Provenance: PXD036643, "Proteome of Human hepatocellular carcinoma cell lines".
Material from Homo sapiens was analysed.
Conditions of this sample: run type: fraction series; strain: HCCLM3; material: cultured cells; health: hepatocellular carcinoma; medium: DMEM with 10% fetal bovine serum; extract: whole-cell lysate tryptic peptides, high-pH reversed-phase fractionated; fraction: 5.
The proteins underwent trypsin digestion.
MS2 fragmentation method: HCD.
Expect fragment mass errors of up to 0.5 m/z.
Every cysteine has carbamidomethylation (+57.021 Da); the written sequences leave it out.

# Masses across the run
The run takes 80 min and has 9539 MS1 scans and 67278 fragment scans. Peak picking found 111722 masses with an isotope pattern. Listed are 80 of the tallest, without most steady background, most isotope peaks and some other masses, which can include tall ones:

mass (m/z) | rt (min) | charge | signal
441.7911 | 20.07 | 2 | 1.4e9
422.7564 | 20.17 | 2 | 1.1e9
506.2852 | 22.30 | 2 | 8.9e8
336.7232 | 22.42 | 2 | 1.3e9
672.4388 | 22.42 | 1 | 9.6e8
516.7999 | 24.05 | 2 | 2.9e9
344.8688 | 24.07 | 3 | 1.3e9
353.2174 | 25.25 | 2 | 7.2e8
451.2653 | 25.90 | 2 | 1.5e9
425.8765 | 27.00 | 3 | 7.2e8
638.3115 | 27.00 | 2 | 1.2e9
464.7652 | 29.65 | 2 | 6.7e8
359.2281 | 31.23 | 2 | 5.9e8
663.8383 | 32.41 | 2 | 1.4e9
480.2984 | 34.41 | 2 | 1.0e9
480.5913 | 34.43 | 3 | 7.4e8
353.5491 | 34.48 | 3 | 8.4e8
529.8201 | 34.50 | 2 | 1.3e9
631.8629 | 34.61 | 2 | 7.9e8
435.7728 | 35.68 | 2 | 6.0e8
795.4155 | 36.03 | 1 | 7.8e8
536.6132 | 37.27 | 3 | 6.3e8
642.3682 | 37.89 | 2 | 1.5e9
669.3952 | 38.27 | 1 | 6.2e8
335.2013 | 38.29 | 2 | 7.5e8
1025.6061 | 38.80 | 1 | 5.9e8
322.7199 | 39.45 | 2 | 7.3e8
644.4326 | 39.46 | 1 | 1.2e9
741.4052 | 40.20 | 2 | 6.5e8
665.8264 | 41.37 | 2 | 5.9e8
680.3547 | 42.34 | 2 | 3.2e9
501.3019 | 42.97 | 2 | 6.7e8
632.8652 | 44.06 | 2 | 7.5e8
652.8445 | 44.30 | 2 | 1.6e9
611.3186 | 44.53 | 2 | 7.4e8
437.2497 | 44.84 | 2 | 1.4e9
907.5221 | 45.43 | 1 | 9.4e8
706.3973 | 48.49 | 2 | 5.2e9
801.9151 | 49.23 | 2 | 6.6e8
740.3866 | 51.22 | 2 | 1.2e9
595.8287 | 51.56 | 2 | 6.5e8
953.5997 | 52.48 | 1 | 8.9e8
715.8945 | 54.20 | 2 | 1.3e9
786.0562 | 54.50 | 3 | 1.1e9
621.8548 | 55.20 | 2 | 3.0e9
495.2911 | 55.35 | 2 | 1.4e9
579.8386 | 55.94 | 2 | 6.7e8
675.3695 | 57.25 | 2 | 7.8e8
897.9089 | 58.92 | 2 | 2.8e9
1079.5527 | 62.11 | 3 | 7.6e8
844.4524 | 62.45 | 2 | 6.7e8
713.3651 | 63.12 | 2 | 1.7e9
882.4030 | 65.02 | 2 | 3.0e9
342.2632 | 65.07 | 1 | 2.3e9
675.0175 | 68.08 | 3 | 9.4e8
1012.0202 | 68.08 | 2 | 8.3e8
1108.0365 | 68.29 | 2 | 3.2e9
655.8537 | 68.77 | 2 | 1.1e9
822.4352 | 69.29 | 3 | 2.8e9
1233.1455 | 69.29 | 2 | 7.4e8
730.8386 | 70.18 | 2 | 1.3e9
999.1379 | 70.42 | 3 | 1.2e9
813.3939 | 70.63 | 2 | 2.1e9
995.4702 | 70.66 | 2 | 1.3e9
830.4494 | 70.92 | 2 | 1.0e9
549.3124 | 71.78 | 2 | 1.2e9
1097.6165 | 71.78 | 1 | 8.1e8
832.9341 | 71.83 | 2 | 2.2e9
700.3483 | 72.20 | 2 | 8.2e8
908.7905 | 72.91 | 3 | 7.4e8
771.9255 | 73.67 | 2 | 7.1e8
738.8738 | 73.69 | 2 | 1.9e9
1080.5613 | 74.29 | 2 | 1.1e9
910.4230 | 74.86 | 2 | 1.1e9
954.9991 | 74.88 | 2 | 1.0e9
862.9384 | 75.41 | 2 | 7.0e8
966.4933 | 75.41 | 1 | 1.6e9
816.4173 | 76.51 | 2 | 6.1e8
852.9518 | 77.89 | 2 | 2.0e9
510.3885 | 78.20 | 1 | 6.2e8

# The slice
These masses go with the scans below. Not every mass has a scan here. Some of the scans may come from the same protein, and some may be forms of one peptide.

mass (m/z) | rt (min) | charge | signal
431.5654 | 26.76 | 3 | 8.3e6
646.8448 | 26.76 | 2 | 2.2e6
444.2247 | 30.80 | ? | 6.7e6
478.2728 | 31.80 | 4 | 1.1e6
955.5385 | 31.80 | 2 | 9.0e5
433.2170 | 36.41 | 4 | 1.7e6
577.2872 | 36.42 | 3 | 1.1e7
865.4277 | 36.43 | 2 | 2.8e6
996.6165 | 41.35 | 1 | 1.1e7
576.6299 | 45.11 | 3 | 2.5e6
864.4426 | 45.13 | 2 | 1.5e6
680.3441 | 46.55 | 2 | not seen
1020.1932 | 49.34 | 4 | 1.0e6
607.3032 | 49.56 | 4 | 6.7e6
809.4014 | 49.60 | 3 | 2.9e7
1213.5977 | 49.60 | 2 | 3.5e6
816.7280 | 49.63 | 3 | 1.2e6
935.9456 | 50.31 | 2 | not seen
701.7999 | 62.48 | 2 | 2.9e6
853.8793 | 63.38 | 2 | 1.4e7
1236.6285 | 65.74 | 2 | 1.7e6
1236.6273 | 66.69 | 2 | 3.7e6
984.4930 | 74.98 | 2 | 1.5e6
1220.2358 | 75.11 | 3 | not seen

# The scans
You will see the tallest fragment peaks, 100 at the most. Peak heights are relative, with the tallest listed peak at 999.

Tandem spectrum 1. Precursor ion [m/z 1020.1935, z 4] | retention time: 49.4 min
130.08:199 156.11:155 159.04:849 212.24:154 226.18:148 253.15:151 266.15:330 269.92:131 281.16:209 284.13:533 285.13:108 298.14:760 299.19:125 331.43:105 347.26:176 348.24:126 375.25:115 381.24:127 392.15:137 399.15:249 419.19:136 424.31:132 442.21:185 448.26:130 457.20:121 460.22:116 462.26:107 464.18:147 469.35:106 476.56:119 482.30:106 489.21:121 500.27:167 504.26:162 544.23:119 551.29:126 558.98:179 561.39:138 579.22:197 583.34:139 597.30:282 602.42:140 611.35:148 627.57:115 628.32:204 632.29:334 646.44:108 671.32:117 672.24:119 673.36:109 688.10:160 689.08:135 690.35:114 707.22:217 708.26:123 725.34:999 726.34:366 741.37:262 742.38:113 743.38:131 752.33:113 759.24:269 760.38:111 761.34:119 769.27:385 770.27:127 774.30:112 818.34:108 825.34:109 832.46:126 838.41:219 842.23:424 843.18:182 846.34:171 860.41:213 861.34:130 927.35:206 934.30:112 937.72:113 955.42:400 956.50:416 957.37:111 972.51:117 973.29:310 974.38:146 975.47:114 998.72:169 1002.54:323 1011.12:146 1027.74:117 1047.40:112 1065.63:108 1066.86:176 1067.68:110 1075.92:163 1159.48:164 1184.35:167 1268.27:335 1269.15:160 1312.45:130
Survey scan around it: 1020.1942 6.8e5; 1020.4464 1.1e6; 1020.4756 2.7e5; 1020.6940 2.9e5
ID: CHTCEATLWPGGYEQHPGDGHFYCLQHLPQTDHK picked at isotope +1
P(correct): 85%
Competing matches: anything else [15%]
Source protein: [F-actin]-monooxygenase MICAL1 (MICAL1, Q8TDZ2)
Fragment assignments: 284.13 = y2, 500.27 = y4, 628.32 = y5, 725.34 = y6, 838.41 = y7, 975.47 = y8, 298.14 = b2, 688.10 = b5, 759.24 = b6, 973.29 = b8, 1159.48 = b9, 130.08 = y1-NH3, 266.15 = y2-H2O, 842.23 = b7-H2O, 399.15 = y3 or b3, 955.42 = b8-H2O or b16-H2O^2, 159.04 = imm W, 726.34 = y6 iso1, 760.38 = b6 iso1, 843.18 = b7-H2O iso1, 974.38 = b8 iso1

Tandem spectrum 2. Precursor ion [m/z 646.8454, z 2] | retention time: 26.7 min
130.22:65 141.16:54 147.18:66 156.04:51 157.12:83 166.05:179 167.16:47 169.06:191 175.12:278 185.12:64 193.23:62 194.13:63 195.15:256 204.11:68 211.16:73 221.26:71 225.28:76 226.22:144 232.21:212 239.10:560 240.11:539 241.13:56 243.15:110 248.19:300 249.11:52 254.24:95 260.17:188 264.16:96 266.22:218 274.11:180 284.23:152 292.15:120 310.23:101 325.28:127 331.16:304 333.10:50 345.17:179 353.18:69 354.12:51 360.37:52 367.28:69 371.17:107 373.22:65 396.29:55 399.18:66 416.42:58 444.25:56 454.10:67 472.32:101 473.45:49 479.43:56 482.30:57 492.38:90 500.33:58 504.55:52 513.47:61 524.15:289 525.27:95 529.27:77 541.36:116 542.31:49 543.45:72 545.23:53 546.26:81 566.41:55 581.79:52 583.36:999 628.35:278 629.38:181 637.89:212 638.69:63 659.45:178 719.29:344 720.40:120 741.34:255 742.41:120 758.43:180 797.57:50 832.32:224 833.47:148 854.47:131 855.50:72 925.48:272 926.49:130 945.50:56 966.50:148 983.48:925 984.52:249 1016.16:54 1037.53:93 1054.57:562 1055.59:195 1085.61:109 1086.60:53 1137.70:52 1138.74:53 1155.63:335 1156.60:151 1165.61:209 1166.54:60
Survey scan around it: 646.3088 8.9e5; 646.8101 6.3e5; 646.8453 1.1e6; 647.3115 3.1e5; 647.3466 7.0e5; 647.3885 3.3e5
ID: HTAPQVLFSHR
P(correct): 99%
Source protein: Actin-related protein 2/3 complex subunit 2 (ARPC2, O15144)
Fragment assignments: 175.12 = y1, 399.18 = y3, 546.26 = y4, 659.45 = y5, 758.43 = y6, 983.48 = y8, 492.38 = y8^2, 1054.57 = y9, 1155.63 = y10, 239.10 = b2, 310.23 = b3, 157.12 = y1-H2O, 529.27 = y4-NH3, 966.50 = y8-NH3, 1037.53 = y9-NH3, 1137.70 = y10-H2O, 292.15 = b3-H2O, 211.16 = a2, 637.89 = precursor-H2O^2, 984.52 = y8 iso1, 1055.59 = y9 iso1, 1156.60 = y10 iso1

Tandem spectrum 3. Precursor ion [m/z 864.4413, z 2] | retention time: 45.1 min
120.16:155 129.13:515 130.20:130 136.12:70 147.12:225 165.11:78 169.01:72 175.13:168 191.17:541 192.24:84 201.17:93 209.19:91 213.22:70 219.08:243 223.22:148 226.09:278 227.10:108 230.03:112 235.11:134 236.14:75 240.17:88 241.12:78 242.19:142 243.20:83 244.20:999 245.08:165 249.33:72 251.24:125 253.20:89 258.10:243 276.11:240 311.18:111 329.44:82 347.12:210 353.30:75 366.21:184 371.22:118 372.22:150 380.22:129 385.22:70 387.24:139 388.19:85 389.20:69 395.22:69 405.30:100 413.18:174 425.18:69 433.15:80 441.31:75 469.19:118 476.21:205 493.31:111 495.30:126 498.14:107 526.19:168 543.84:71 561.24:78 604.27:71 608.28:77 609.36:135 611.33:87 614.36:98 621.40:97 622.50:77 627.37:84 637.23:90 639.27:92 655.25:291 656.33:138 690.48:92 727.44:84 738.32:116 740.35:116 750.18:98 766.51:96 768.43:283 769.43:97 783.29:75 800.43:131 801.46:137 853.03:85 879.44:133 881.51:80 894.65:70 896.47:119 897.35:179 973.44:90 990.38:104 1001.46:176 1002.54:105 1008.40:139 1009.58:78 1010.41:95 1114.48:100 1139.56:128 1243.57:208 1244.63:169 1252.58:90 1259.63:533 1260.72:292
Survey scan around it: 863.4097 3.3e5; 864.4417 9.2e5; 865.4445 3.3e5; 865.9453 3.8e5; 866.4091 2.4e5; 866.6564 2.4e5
ID: AFQELCDHLELKPK
P(correct): 99%
Source protein: [F-actin]-monooxygenase MICAL3 (MICAL3, Q7RTP6)
Fragment assignments: 147.12 = y1, 244.20 = y2, 372.22 = y3, 614.36 = y5, 727.44 = y6, 1139.56 = y9, 1252.58 = y10, 219.08 = b2, 347.12 = b3, 476.21 = b4, 1001.46 = b8, 1114.48 = b9, 1243.57 = b10, 129.13 = y1-H2O, 201.17 = b2-H2O, 191.17 = a2, 973.44 = a8, 120.16 = imm F, 1002.54 = b8 iso1, 1244.63 = b10 iso1

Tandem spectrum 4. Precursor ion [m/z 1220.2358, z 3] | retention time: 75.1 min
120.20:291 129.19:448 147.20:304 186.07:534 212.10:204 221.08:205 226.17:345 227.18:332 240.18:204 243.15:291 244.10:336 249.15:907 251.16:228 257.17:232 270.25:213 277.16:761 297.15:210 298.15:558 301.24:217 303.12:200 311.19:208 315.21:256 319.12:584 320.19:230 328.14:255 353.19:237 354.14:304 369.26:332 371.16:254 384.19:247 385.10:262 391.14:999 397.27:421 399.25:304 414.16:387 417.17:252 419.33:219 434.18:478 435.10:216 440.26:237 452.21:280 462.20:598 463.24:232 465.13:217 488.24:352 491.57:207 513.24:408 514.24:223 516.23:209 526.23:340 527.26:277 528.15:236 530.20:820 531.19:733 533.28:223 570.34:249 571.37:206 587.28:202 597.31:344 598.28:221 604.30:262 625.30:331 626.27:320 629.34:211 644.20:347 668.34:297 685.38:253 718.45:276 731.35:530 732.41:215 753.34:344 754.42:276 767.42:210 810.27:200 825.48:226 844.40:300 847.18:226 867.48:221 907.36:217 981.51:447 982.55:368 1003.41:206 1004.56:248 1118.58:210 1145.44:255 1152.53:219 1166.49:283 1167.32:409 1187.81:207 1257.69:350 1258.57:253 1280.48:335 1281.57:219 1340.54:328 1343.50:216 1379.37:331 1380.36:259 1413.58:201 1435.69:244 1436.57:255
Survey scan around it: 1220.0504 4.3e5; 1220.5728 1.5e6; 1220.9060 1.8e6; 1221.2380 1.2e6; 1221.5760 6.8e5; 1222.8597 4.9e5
ID: FENAAAGNKPEAVEVTFADFDGVLYHISNPNGDK + a sodium ion in place of a proton (+21.982 Da) (site open)
P(correct): 40%
Competing matches: anything else [60%]
Source protein: Actin-related protein 2/3 complex subunit 2 (ARPC2, O15144), if the peptide is right
Fragment assignments: 147.20 = y1, 319.12 = y3, 530.20 = y5, 644.20 = y6, 731.35 = y7, 844.40 = y8, 981.51 = y9, 1257.69 = y11, 629.34 = y11^2, 1413.58 = y13, 277.16 = b2, 391.14 = b3, 462.20 = b4, 533.28 = b5, 604.30 = b6, 452.21 = b9^2, 129.19 = y1-H2O, 516.23 = b5-NH3, 587.28 = b6-NH3, 249.15 = a2, 463.24 = b4 iso1, 732.41 = y7 iso1, 1258.57 = y11 iso1

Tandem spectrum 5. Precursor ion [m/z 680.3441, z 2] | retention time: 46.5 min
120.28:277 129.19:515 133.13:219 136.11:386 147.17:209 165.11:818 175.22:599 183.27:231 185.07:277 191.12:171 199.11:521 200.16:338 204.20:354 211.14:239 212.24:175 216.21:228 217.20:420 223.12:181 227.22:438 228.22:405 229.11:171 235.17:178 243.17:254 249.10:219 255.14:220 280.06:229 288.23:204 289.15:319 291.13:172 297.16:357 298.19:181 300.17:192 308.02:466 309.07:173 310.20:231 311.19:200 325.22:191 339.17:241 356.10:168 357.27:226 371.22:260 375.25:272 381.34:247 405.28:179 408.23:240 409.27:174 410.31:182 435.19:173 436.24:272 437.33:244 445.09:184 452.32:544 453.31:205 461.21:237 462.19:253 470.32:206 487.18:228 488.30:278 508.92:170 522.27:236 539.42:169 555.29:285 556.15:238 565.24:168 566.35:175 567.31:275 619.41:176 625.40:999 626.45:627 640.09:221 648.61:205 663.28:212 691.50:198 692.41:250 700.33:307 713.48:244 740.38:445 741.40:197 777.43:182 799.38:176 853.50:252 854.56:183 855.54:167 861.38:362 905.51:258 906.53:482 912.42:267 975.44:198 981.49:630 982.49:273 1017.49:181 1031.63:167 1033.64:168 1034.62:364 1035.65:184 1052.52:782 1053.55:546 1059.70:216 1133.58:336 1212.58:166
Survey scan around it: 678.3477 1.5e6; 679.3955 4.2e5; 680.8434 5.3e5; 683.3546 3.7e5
ID: FCAGAIDHISIR
P(correct): 99%
Source protein: [F-actin]-monooxygenase MICAL3 (MICAL3, Q7RTP6)
Fragment assignments: 175.22 = y1, 288.23 = y2, 375.25 = y3, 488.30 = y4, 625.40 = y5, 740.38 = y6, 853.50 = y7, 981.49 = y9, 1052.52 = y10, 1212.58 = y11, 308.02 = b2, 436.24 = b4, 280.06 = a2, 741.40 = y6 iso1, 982.49 = y9 iso1, 1053.55 = y10 iso1

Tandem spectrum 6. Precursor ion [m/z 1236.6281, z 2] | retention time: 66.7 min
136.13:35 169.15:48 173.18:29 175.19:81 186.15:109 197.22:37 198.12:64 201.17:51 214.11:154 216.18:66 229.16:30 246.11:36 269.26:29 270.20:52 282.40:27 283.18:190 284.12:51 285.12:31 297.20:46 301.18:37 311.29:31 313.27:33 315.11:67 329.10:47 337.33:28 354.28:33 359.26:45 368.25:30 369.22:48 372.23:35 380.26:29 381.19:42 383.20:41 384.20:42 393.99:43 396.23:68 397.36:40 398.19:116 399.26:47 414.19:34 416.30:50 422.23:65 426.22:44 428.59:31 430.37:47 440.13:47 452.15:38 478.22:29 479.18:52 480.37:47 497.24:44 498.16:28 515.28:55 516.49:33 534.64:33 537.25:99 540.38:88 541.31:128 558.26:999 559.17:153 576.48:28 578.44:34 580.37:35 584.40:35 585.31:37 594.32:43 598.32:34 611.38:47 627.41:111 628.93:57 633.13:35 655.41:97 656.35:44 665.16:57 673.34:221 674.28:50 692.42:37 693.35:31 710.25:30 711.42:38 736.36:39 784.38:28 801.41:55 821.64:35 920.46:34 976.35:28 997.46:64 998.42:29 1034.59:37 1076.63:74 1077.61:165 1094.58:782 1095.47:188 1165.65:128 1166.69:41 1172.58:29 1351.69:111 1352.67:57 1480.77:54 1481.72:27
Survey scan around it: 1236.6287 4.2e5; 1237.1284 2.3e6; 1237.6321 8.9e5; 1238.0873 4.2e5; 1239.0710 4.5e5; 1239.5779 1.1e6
ID: NVSINTVTYEWAPPVQN[Deamidated]QALAR
P(correct): 90%
Competing matches: NVSINTVTYEWAPPVQNQ[Deamidated]ALAR [10%]
Source protein: Testin (TES, Q9UGI8)
Fragment assignments (top candidate): 175.19 = y1, 246.11 = y2, 359.26 = y3, 430.37 = y4, 558.26 = y5, 673.34 = y6, 997.46 = y9, 1094.58 = y10, 1165.65 = y11, 1351.69 = y12, 1480.77 = y13, 214.11 = b2, 301.18 = b3, 414.19 = b4, 229.16 = y2-NH3, 540.38 = y5-H2O, 541.31 = y5-NH3, 655.41 = y6-H2O, 784.38 = y7-NH3, 1076.63 = y10-H2O, 197.22 = b2-NH3, 283.18 = b3-H2O, 396.23 = b4-H2O, 611.38 = b6-H2O, 711.42 = b7-NH3, 186.15 = a2, 1077.61 = y10-NH3 or y19-H2O^2, 136.13 = imm Y, 559.17 = y5 iso1, 674.28 = y6 iso1, 998.42 = y9 iso1, 1095.47 = y10 iso1, 1166.69 = y11 iso1, 1352.67 = y12 iso1, 1481.72 = y13 iso1

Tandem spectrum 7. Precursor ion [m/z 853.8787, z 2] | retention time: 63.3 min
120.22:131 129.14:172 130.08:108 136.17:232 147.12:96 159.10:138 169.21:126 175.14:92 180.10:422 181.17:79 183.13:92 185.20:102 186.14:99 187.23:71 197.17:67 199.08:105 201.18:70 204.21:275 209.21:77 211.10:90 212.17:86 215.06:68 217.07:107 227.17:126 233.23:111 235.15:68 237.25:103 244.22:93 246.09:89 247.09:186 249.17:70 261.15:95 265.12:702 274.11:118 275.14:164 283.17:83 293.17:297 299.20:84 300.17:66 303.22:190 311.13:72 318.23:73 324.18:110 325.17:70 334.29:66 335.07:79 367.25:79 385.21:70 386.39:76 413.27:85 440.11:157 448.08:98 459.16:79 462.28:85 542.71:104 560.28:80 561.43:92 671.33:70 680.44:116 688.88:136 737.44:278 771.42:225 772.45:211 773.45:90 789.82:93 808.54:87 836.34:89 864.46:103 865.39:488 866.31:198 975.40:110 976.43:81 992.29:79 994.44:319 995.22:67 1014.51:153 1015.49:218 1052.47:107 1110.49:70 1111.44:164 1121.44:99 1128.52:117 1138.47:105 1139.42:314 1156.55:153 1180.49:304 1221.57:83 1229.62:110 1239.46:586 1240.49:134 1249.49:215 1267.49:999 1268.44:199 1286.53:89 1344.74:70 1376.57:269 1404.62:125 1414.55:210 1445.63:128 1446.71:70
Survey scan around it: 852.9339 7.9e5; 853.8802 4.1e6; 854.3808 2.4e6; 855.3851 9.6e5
ID: EYFSWEGAFQHVGK + a sodium ion in place of a proton (+21.982 Da) (site open)
P(correct): 90%
Source protein: Elongation factor 1-gamma (EEF1G, P26641)
Fragment assignments: 147.12 = y1, 204.21 = y2, 303.22 = y3, 994.44 = y9, 1180.49 = y10, 1414.55 = y12, 293.17 = b2, 440.11 = b3, 992.29 = b8, 1139.42 = b9, 1404.62 = b11, 129.14 = y1-H2O, 275.14 = b2-H2O, 1121.44 = b9-H2O, 1249.49 = b10-H2O, 265.12 = a2, 836.34 = a6, 1111.44 = a9, 1239.46 = a10, 1376.57 = a11, 1267.49 = y11 or b10, 136.17 = imm Y, 159.10 = imm W

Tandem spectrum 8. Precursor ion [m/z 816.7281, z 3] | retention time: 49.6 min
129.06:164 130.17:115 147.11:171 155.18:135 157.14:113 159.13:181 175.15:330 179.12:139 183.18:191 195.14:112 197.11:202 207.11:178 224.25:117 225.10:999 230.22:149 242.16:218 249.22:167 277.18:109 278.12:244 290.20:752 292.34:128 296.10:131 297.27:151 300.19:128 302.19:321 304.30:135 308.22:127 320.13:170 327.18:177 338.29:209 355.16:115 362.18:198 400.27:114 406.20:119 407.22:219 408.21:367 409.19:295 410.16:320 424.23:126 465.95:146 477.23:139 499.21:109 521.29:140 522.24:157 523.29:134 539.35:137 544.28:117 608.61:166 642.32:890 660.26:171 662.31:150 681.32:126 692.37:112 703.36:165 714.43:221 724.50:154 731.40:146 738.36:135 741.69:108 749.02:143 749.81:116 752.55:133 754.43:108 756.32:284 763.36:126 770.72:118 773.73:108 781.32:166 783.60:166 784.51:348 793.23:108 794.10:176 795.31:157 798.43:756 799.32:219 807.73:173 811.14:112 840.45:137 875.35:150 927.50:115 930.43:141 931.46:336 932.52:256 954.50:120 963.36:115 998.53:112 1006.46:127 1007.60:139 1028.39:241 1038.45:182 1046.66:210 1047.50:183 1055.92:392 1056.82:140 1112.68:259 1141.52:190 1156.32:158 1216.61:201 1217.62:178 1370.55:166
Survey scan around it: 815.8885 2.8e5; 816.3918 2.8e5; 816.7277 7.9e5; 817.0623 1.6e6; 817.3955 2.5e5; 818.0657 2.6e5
ID: HSLPSGLGLSETQITSHGFDNTK plus a sodium ion in place of a proton (+21.982 Da), site not determined
P(correct): 90%
Source protein: Arfaptin-1 (ARFIP1, P53367)
Fragment assignments: 147.11 = y1, 362.18 = y3, 499.21 = y4, 703.36 = y6, 840.45 = y7, 927.50 = y8, 1028.39 = y9, 1141.52 = y10, 1370.55 = y12, 794.10 = y14^2, 1007.60 = y19^2, 1055.92 = y20^2, 1112.68 = y21^2, 1156.32 = y22^2, 225.10 = b2, 338.29 = b3, 522.24 = b5, 290.20 = b6^2, 692.37 = b7, 129.06 = y1-H2O, 207.11 = b2-H2O, 320.13 = b3-H2O, 731.40 = b8-H2O, 931.46 = b10-H2O, 197.11 = a2, 932.52 = b10-H2O iso1

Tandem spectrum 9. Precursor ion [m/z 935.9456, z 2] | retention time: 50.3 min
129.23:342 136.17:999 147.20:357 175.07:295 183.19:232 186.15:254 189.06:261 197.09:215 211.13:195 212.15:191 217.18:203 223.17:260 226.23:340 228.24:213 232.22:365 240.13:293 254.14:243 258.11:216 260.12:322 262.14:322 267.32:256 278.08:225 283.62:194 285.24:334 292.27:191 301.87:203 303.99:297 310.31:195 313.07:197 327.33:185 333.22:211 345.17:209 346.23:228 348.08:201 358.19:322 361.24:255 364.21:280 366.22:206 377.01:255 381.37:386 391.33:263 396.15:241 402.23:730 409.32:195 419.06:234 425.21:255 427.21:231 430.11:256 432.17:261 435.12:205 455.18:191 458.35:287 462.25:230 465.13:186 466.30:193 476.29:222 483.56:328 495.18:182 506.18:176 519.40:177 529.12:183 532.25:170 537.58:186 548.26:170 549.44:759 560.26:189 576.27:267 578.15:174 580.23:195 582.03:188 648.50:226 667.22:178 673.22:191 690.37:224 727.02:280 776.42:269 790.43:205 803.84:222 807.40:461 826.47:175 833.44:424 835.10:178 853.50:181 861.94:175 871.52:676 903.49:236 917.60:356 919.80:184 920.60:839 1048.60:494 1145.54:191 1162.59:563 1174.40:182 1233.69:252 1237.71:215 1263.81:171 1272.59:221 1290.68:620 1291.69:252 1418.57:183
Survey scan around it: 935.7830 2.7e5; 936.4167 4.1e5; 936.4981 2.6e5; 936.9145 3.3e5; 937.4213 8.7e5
ID: MGYTQGANQSGQVFGLGR
P(correct): 99%
Source protein: Calponin-2 (CNN2, Q99439)
Fragment assignments: 175.07 = y1, 232.22 = y2, 345.17 = y3, 402.23 = y4, 549.44 = y5, 648.50 = y6, 776.42 = y7, 833.44 = y8, 920.60 = y9, 1048.60 = y10, 1162.59 = y11, 582.03 = y11^2, 1233.69 = y12, 1290.68 = y13, 189.06 = b2, 327.33 = y3-H2O, 903.49 = y9-NH3, 1145.54 = y11-NH3, 435.12 = b4-H2O, 425.21 = a4, 136.17 = imm Y, 1291.69 = y13 iso1

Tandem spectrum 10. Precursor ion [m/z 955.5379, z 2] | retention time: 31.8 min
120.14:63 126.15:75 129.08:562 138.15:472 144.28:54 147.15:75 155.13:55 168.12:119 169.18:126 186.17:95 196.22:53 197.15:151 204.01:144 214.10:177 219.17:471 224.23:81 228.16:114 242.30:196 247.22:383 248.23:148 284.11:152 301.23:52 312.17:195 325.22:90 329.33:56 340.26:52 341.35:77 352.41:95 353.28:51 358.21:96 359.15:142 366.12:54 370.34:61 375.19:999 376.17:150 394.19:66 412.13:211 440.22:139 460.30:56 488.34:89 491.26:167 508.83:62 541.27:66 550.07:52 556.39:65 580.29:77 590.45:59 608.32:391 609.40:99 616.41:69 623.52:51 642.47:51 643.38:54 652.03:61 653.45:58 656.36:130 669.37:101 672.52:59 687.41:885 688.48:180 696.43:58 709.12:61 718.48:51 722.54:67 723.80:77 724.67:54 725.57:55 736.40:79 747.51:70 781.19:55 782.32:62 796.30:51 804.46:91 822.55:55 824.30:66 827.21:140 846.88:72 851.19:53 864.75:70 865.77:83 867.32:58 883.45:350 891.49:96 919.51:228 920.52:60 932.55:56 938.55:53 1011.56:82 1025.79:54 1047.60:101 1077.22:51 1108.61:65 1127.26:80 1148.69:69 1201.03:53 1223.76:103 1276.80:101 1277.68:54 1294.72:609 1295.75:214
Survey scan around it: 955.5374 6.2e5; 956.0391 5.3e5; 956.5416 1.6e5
ID: FVQLKPGEKPVPVDQTK
P(correct): 99%
Source protein: Mediator of RNA polymerase II transcription subunit 6 (MED6, O75586)
Fragment assignments: 147.15 = y1, 491.26 = y4, 687.41 = y6, 883.45 = y8, 1011.56 = y9, 1294.72 = y12, 247.22 = b2, 375.19 = b3, 488.34 = b4, 616.41 = b5, 1223.76 = b11, 129.08 = y1-H2O, 359.15 = y3-NH3, 669.37 = y6-H2O, 1276.80 = y12-H2O, 696.43 = b6-NH3, 219.17 = a2, 460.30 = a4, 358.21 = b3-NH3 or y3-H2O, 688.48 = y6 iso1, 1295.75 = y12 iso1

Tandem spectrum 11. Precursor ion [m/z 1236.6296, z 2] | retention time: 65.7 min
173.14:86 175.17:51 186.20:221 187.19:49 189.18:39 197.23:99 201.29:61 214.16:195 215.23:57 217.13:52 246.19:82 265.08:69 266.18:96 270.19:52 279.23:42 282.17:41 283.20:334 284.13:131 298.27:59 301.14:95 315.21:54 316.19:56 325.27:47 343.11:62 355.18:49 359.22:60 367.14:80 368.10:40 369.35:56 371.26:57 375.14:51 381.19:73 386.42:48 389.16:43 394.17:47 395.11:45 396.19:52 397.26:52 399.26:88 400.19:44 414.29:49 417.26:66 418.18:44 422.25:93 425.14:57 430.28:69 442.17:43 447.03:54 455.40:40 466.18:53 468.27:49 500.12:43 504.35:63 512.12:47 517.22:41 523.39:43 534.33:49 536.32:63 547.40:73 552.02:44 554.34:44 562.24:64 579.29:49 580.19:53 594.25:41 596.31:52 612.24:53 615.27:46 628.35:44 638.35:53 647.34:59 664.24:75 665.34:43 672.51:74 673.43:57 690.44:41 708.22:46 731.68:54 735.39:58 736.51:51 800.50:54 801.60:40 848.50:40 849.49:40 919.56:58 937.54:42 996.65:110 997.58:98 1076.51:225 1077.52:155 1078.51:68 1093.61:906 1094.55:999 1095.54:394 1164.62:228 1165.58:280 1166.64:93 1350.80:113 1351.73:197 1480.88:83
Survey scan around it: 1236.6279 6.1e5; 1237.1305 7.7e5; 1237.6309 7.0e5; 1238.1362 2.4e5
The same precursor as scan 6. Shared peaks include that scan's y3, y4, y6, y9, y10, y11, y12 and y13.
ID: NVSINTVTYEWAPPVQN[Deamidated]QALAR
P(correct): 50%
Competing matches: NVSINTVTYEWAPPVQNQ[Deamidated]ALAR [20%]; NVSINTVTYEWAPPVQ[Deamidated]NQALAR [15%]; NVSIN[Deamidated]TVTYEWAPPVQNQALAR [5%]
Source protein: Testin (TES, Q9UGI8)
Fragment assignments (top candidate): 175.17 = y1, 246.19 = y2, 359.22 = y3, 430.28 = y4, 673.43 = y6, 997.58 = y9, 1094.55 = y10, 1165.58 = y11, 1351.73 = y12, 1480.88 = y13, 214.16 = b2, 301.14 = b3, 414.29 = b4, 1076.51 = y10-H2O, 197.23 = b2-NH3, 283.20 = b3-H2O, 396.19 = b4-H2O, 612.24 = b6-NH3, 186.20 = a2, 1093.61 = a10, 1077.52 = y10-H2O iso1, 1095.54 = y10 iso1, 1166.64 = y11 iso1

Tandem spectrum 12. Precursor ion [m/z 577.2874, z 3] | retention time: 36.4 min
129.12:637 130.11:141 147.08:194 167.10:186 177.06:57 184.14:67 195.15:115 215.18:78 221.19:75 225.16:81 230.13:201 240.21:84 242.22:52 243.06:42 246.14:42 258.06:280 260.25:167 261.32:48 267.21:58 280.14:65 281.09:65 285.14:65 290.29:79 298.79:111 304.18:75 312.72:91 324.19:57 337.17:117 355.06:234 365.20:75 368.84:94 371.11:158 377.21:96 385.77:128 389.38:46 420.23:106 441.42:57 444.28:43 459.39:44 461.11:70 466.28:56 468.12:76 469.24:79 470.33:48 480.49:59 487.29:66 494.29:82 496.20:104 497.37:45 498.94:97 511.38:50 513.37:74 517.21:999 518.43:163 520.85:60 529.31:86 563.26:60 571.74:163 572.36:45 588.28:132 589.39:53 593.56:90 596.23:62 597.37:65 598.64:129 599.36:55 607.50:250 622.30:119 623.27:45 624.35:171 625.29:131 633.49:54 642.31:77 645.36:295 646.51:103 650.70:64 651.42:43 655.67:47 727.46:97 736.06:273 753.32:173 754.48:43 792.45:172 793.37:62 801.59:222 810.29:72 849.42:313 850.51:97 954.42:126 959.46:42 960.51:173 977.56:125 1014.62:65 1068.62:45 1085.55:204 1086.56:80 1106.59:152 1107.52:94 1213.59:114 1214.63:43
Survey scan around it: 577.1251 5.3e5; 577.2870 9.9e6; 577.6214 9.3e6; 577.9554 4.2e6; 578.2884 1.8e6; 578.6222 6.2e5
ID: KMGLGHEQGFGAPCLK
P(correct): 99%
Source protein: Testin (TES, Q9UGI8)
Fragment assignments: 147.08 = y1, 260.25 = y2, 420.23 = y3, 517.21 = y4, 588.28 = y5, 645.36 = y6, 792.45 = y7, 849.42 = y8, 977.56 = y9, 1106.59 = y10, 622.30 = y11^2, 801.59 = y15^2, 487.29 = b5, 624.35 = b6, 312.72 = b6^2, 753.32 = b7, 377.21 = b7^2, 441.42 = b8^2, 1085.55 = b10, 1213.59 = b12, 607.50 = b12^2, 129.12 = y1-H2O, 960.51 = y9-NH3, 469.24 = b5-H2O, 736.06 = y14^2 or b14^2, 589.39 = y5 iso1, 646.51 = y6 iso1, 754.48 = b7 iso1, 793.37 = y7 iso1, 850.51 = y8 iso1, 1086.56 = b10 iso1, 1107.52 = y10 iso1, 1214.63 = b12 iso1

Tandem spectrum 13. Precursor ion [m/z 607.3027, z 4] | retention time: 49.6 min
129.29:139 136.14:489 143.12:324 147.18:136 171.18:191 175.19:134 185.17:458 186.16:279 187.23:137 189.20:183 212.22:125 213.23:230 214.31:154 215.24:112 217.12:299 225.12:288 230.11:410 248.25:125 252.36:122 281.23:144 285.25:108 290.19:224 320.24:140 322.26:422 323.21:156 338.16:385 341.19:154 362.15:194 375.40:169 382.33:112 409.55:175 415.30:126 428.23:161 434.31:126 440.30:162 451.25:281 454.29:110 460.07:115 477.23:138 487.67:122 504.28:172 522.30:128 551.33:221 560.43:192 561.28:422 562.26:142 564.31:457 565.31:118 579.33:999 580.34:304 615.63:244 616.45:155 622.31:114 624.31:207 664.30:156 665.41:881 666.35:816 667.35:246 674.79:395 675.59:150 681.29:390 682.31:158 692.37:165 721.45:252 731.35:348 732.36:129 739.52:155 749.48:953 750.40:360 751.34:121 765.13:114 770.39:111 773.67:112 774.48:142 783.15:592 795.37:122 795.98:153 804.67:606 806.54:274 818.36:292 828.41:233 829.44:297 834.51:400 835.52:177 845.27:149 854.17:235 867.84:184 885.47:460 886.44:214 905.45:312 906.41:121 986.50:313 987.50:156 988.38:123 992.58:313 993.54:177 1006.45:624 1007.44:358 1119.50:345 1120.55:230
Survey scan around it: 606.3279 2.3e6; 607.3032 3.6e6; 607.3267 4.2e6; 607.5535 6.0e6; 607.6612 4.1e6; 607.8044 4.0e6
Compared with scan 8, this peptide measures about 21.98 Da lighter. Recurring here: scan 8's b2, b3, b5, b6^2, b7, y1 and y3. Shifted by that mass: scan 8's y4 to 477.23, y6 to 681.29, y7 to 818.36, y8 to 905.45, y9 to 1006.45.
ID: HSLPSGLGLSETQITSHGFDNTK
P(correct): 99%
Source protein: Arfaptin-1 (ARFIP1, P53367)
Fragment assignments: 147.18 = y1, 248.25 = y2, 362.15 = y3, 477.23 = y4, 624.31 = y5, 681.29 = y6, 341.19 = y6^2, 818.36 = y7, 905.45 = y8, 1006.45 = y9, 1119.50 = y10, 674.79 = y12^2, 739.52 = y13^2, 783.15 = y14^2, 867.84 = y16^2, 225.12 = b2, 338.16 = b3, 522.30 = b5, 290.19 = b6^2, 692.37 = b7, 749.48 = b8, 375.40 = b8^2, 504.28 = b5-H2O, 561.28 = b6-H2O, 731.35 = b8-H2O, 579.33 = b6 or y16^3, 562.26 = b6-H2O iso1, 682.31 = y6 iso1, 732.36 = b8-H2O iso1, 750.40 = b8 iso1, 906.41 = y8 iso1, 1007.44 = y9 iso1, 1120.55 = y10 iso1

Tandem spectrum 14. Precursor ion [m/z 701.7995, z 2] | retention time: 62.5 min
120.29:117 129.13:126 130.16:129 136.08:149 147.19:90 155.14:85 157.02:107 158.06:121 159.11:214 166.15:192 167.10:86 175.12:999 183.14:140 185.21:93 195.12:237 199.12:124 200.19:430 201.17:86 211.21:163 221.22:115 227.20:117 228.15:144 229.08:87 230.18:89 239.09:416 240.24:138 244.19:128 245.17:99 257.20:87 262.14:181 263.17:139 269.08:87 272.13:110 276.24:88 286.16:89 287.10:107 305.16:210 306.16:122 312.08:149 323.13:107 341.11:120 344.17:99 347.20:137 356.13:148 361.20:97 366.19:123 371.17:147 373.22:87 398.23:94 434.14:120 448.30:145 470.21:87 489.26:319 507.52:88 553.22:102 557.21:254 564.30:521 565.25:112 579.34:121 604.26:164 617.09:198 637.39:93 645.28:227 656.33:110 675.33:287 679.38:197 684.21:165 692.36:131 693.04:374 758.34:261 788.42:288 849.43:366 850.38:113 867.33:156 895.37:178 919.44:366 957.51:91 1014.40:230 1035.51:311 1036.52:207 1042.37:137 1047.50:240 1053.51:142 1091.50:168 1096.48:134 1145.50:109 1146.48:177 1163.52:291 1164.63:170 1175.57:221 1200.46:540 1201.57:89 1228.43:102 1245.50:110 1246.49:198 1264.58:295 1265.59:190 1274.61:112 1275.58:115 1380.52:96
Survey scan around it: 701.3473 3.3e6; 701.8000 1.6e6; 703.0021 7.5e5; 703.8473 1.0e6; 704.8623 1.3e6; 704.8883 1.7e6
ID: CEGFELHFWR with a sodium ion in place of a proton (+21.982 Da); the site is not settled
P(correct): 90%
Source protein: Testin (TES, Q9UGI8)
Fragment assignments: 175.12 = y1, 361.20 = y2, 1091.50 = y8, 312.08 = b2, 895.37 = b7, 1042.37 = b8, 1228.43 = b9, 157.02 = y1-H2O, 158.06 = y1-NH3, 344.17 = y2-NH3, 341.11 = a3, 645.28 = y4 or b5, 758.34 = y5 or b6, 693.04 = precursor-H2O^2, 159.11 = imm W

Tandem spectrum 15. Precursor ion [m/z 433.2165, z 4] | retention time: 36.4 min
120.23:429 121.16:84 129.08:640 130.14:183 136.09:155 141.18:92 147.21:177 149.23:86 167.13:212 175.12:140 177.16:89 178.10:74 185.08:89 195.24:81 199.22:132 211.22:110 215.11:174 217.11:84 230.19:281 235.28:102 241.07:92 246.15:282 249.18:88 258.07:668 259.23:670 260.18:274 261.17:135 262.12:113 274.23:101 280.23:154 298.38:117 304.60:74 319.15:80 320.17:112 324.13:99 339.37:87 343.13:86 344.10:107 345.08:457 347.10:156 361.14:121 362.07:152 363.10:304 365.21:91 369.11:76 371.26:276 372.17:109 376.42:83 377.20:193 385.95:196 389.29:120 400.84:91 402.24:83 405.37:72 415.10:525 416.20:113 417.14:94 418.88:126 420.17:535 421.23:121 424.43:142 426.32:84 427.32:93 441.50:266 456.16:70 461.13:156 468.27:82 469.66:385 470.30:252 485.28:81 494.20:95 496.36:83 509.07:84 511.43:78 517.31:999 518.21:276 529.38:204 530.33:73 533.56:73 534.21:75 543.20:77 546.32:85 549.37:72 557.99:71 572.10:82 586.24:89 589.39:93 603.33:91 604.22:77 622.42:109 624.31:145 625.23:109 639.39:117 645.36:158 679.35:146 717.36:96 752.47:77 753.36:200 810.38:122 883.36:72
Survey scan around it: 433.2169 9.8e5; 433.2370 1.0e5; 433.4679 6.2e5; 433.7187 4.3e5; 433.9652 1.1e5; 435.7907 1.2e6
The same neutral mass as scan 12, at another charge and at about the same time. Recurring here: scan 12's b7, b7^2, b8^2, y1, y3, y4, y6 and y11^2.
ID: KMGLGHEQGFGAPCLK
P(correct): 99%
Source protein: Testin (TES, Q9UGI8)
Fragment assignments: 147.21 = y1, 420.17 = y3, 517.31 = y4, 259.23 = y4^2, 645.36 = y6, 622.42 = y11^2, 624.31 = b6, 753.36 = b7, 377.20 = b7^2, 441.50 = b8^2, 469.66 = b9^2, 543.20 = b10^2, 129.08 = y1-H2O, 260.18 = y2 or b2, 402.24 = y3-H2O or a4, 120.23 = imm F, 421.23 = y3 iso1, 518.21 = y4 iso1

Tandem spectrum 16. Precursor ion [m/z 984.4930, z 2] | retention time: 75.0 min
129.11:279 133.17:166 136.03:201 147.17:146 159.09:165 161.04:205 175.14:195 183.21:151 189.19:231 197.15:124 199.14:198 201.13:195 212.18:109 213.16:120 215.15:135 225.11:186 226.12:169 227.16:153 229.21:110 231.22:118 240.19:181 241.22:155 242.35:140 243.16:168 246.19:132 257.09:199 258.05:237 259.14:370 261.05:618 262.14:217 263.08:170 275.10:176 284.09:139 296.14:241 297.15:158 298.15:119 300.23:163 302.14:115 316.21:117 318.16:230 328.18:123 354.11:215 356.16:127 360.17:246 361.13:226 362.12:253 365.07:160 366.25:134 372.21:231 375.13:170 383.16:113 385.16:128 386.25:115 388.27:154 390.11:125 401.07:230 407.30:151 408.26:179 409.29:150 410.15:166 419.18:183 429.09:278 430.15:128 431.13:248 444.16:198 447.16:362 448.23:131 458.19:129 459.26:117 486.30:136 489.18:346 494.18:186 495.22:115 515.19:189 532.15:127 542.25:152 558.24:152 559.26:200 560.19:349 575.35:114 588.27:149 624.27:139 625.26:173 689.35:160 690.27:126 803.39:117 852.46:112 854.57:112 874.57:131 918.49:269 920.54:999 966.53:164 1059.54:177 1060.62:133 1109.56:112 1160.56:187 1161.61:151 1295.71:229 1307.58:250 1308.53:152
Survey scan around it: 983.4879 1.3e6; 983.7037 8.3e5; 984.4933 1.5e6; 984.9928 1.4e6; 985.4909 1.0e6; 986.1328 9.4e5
ID: GMEELIWEQYTVTLQK
P(correct): 99%
Source protein: Tight junction protein 2 (TJP2, Q9UDY2)
Fragment assignments: 147.17 = y1, 275.10 = y2, 388.27 = y3, 489.18 = y4, 588.27 = y5, 689.35 = y6, 852.46 = y7, 1109.56 = y9, 1295.71 = y10, 189.19 = b2, 318.16 = b3, 447.16 = b4, 560.19 = b5, 129.11 = y1-H2O, 429.09 = b4-H2O, 542.25 = b5-H2O, 161.04 = a2, 419.18 = a4, 136.03 = imm Y, 159.09 = imm W, 448.23 = b4 iso1

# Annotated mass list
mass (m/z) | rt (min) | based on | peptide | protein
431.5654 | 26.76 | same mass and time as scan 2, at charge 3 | HTAPQVLFSHR | ARPC2
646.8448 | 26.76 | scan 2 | HTAPQVLFSHR | ARPC2
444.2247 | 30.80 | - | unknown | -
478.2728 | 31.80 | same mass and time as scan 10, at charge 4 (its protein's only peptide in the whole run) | FVQLKPGEKPVPVDQTK | MED6 (rests on one peptide)
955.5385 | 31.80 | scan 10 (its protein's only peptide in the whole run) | FVQLKPGEKPVPVDQTK | MED6 (rests on one peptide)
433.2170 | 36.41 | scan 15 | KMGLGHEQGFGAPCLK | TES
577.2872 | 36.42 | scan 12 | KMGLGHEQGFGAPCLK | TES
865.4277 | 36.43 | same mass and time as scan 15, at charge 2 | KMGLGHEQGFGAPCLK | TES
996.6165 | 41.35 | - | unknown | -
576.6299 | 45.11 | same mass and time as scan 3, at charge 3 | AFQELCDHLELKPK | MICAL3
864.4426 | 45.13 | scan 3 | AFQELCDHLELKPK | MICAL3
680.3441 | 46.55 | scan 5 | FCAGAIDHISIR | MICAL3
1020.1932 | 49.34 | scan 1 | CHTCEATLWPGGYEQHPGDGHFYCLQHLPQTDHK picked at isotope +1 | MICAL1
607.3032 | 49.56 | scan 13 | HSLPSGLGLSETQITSHGFDNTK | ARFIP1
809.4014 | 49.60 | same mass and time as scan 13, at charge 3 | HSLPSGLGLSETQITSHGFDNTK | ARFIP1
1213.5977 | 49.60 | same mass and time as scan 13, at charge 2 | HSLPSGLGLSETQITSHGFDNTK | ARFIP1
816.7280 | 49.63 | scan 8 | HSLPSGLGLSETQITSHGFDNTK + a sodium ion in place of a proton (+21.982 Da) (site open) | ARFIP1
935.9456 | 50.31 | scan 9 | MGYTQGANQSGQVFGLGR | CNN2
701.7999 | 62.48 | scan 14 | CEGFELHFWR, carrying a sodium ion in place of a proton (+21.982 Da) at an undetermined site | TES
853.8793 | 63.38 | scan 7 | EYFSWEGAFQHVGK + a sodium ion in place of a proton (+21.982 Da) (site open) | EEF1G
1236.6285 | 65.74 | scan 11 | NVSINTVTYEWAPPVQN[Deamidated]QALAR (site uncertain) | TES
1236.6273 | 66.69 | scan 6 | NVSINTVTYEWAPPVQN[Deamidated]QALAR (site uncertain) | TES
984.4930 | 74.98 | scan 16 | GMEELIWEQYTVTLQK | TJP2
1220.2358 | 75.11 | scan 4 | FENAAAGNKPEAVEVTFADFDGVLYHISNPNGDK with a sodium ion in place of a proton (+21.982 Da) (unlocalised) (only a guess) | ARPC2, if the peptide is right

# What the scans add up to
- Scans 3 and 5: 2 peptides of [F-actin]-monooxygenase MICAL3 (MICAL3, Q7RTP6). These scans cover residues 31-44 and 149-160 of its 2002 residues.
- Scans 6, 11, 12, 14 and 15: 3 peptides of Testin (TES, Q9UGI8). These scans cover residues 9-24, 29-38 and 103-124 of its 421 residues.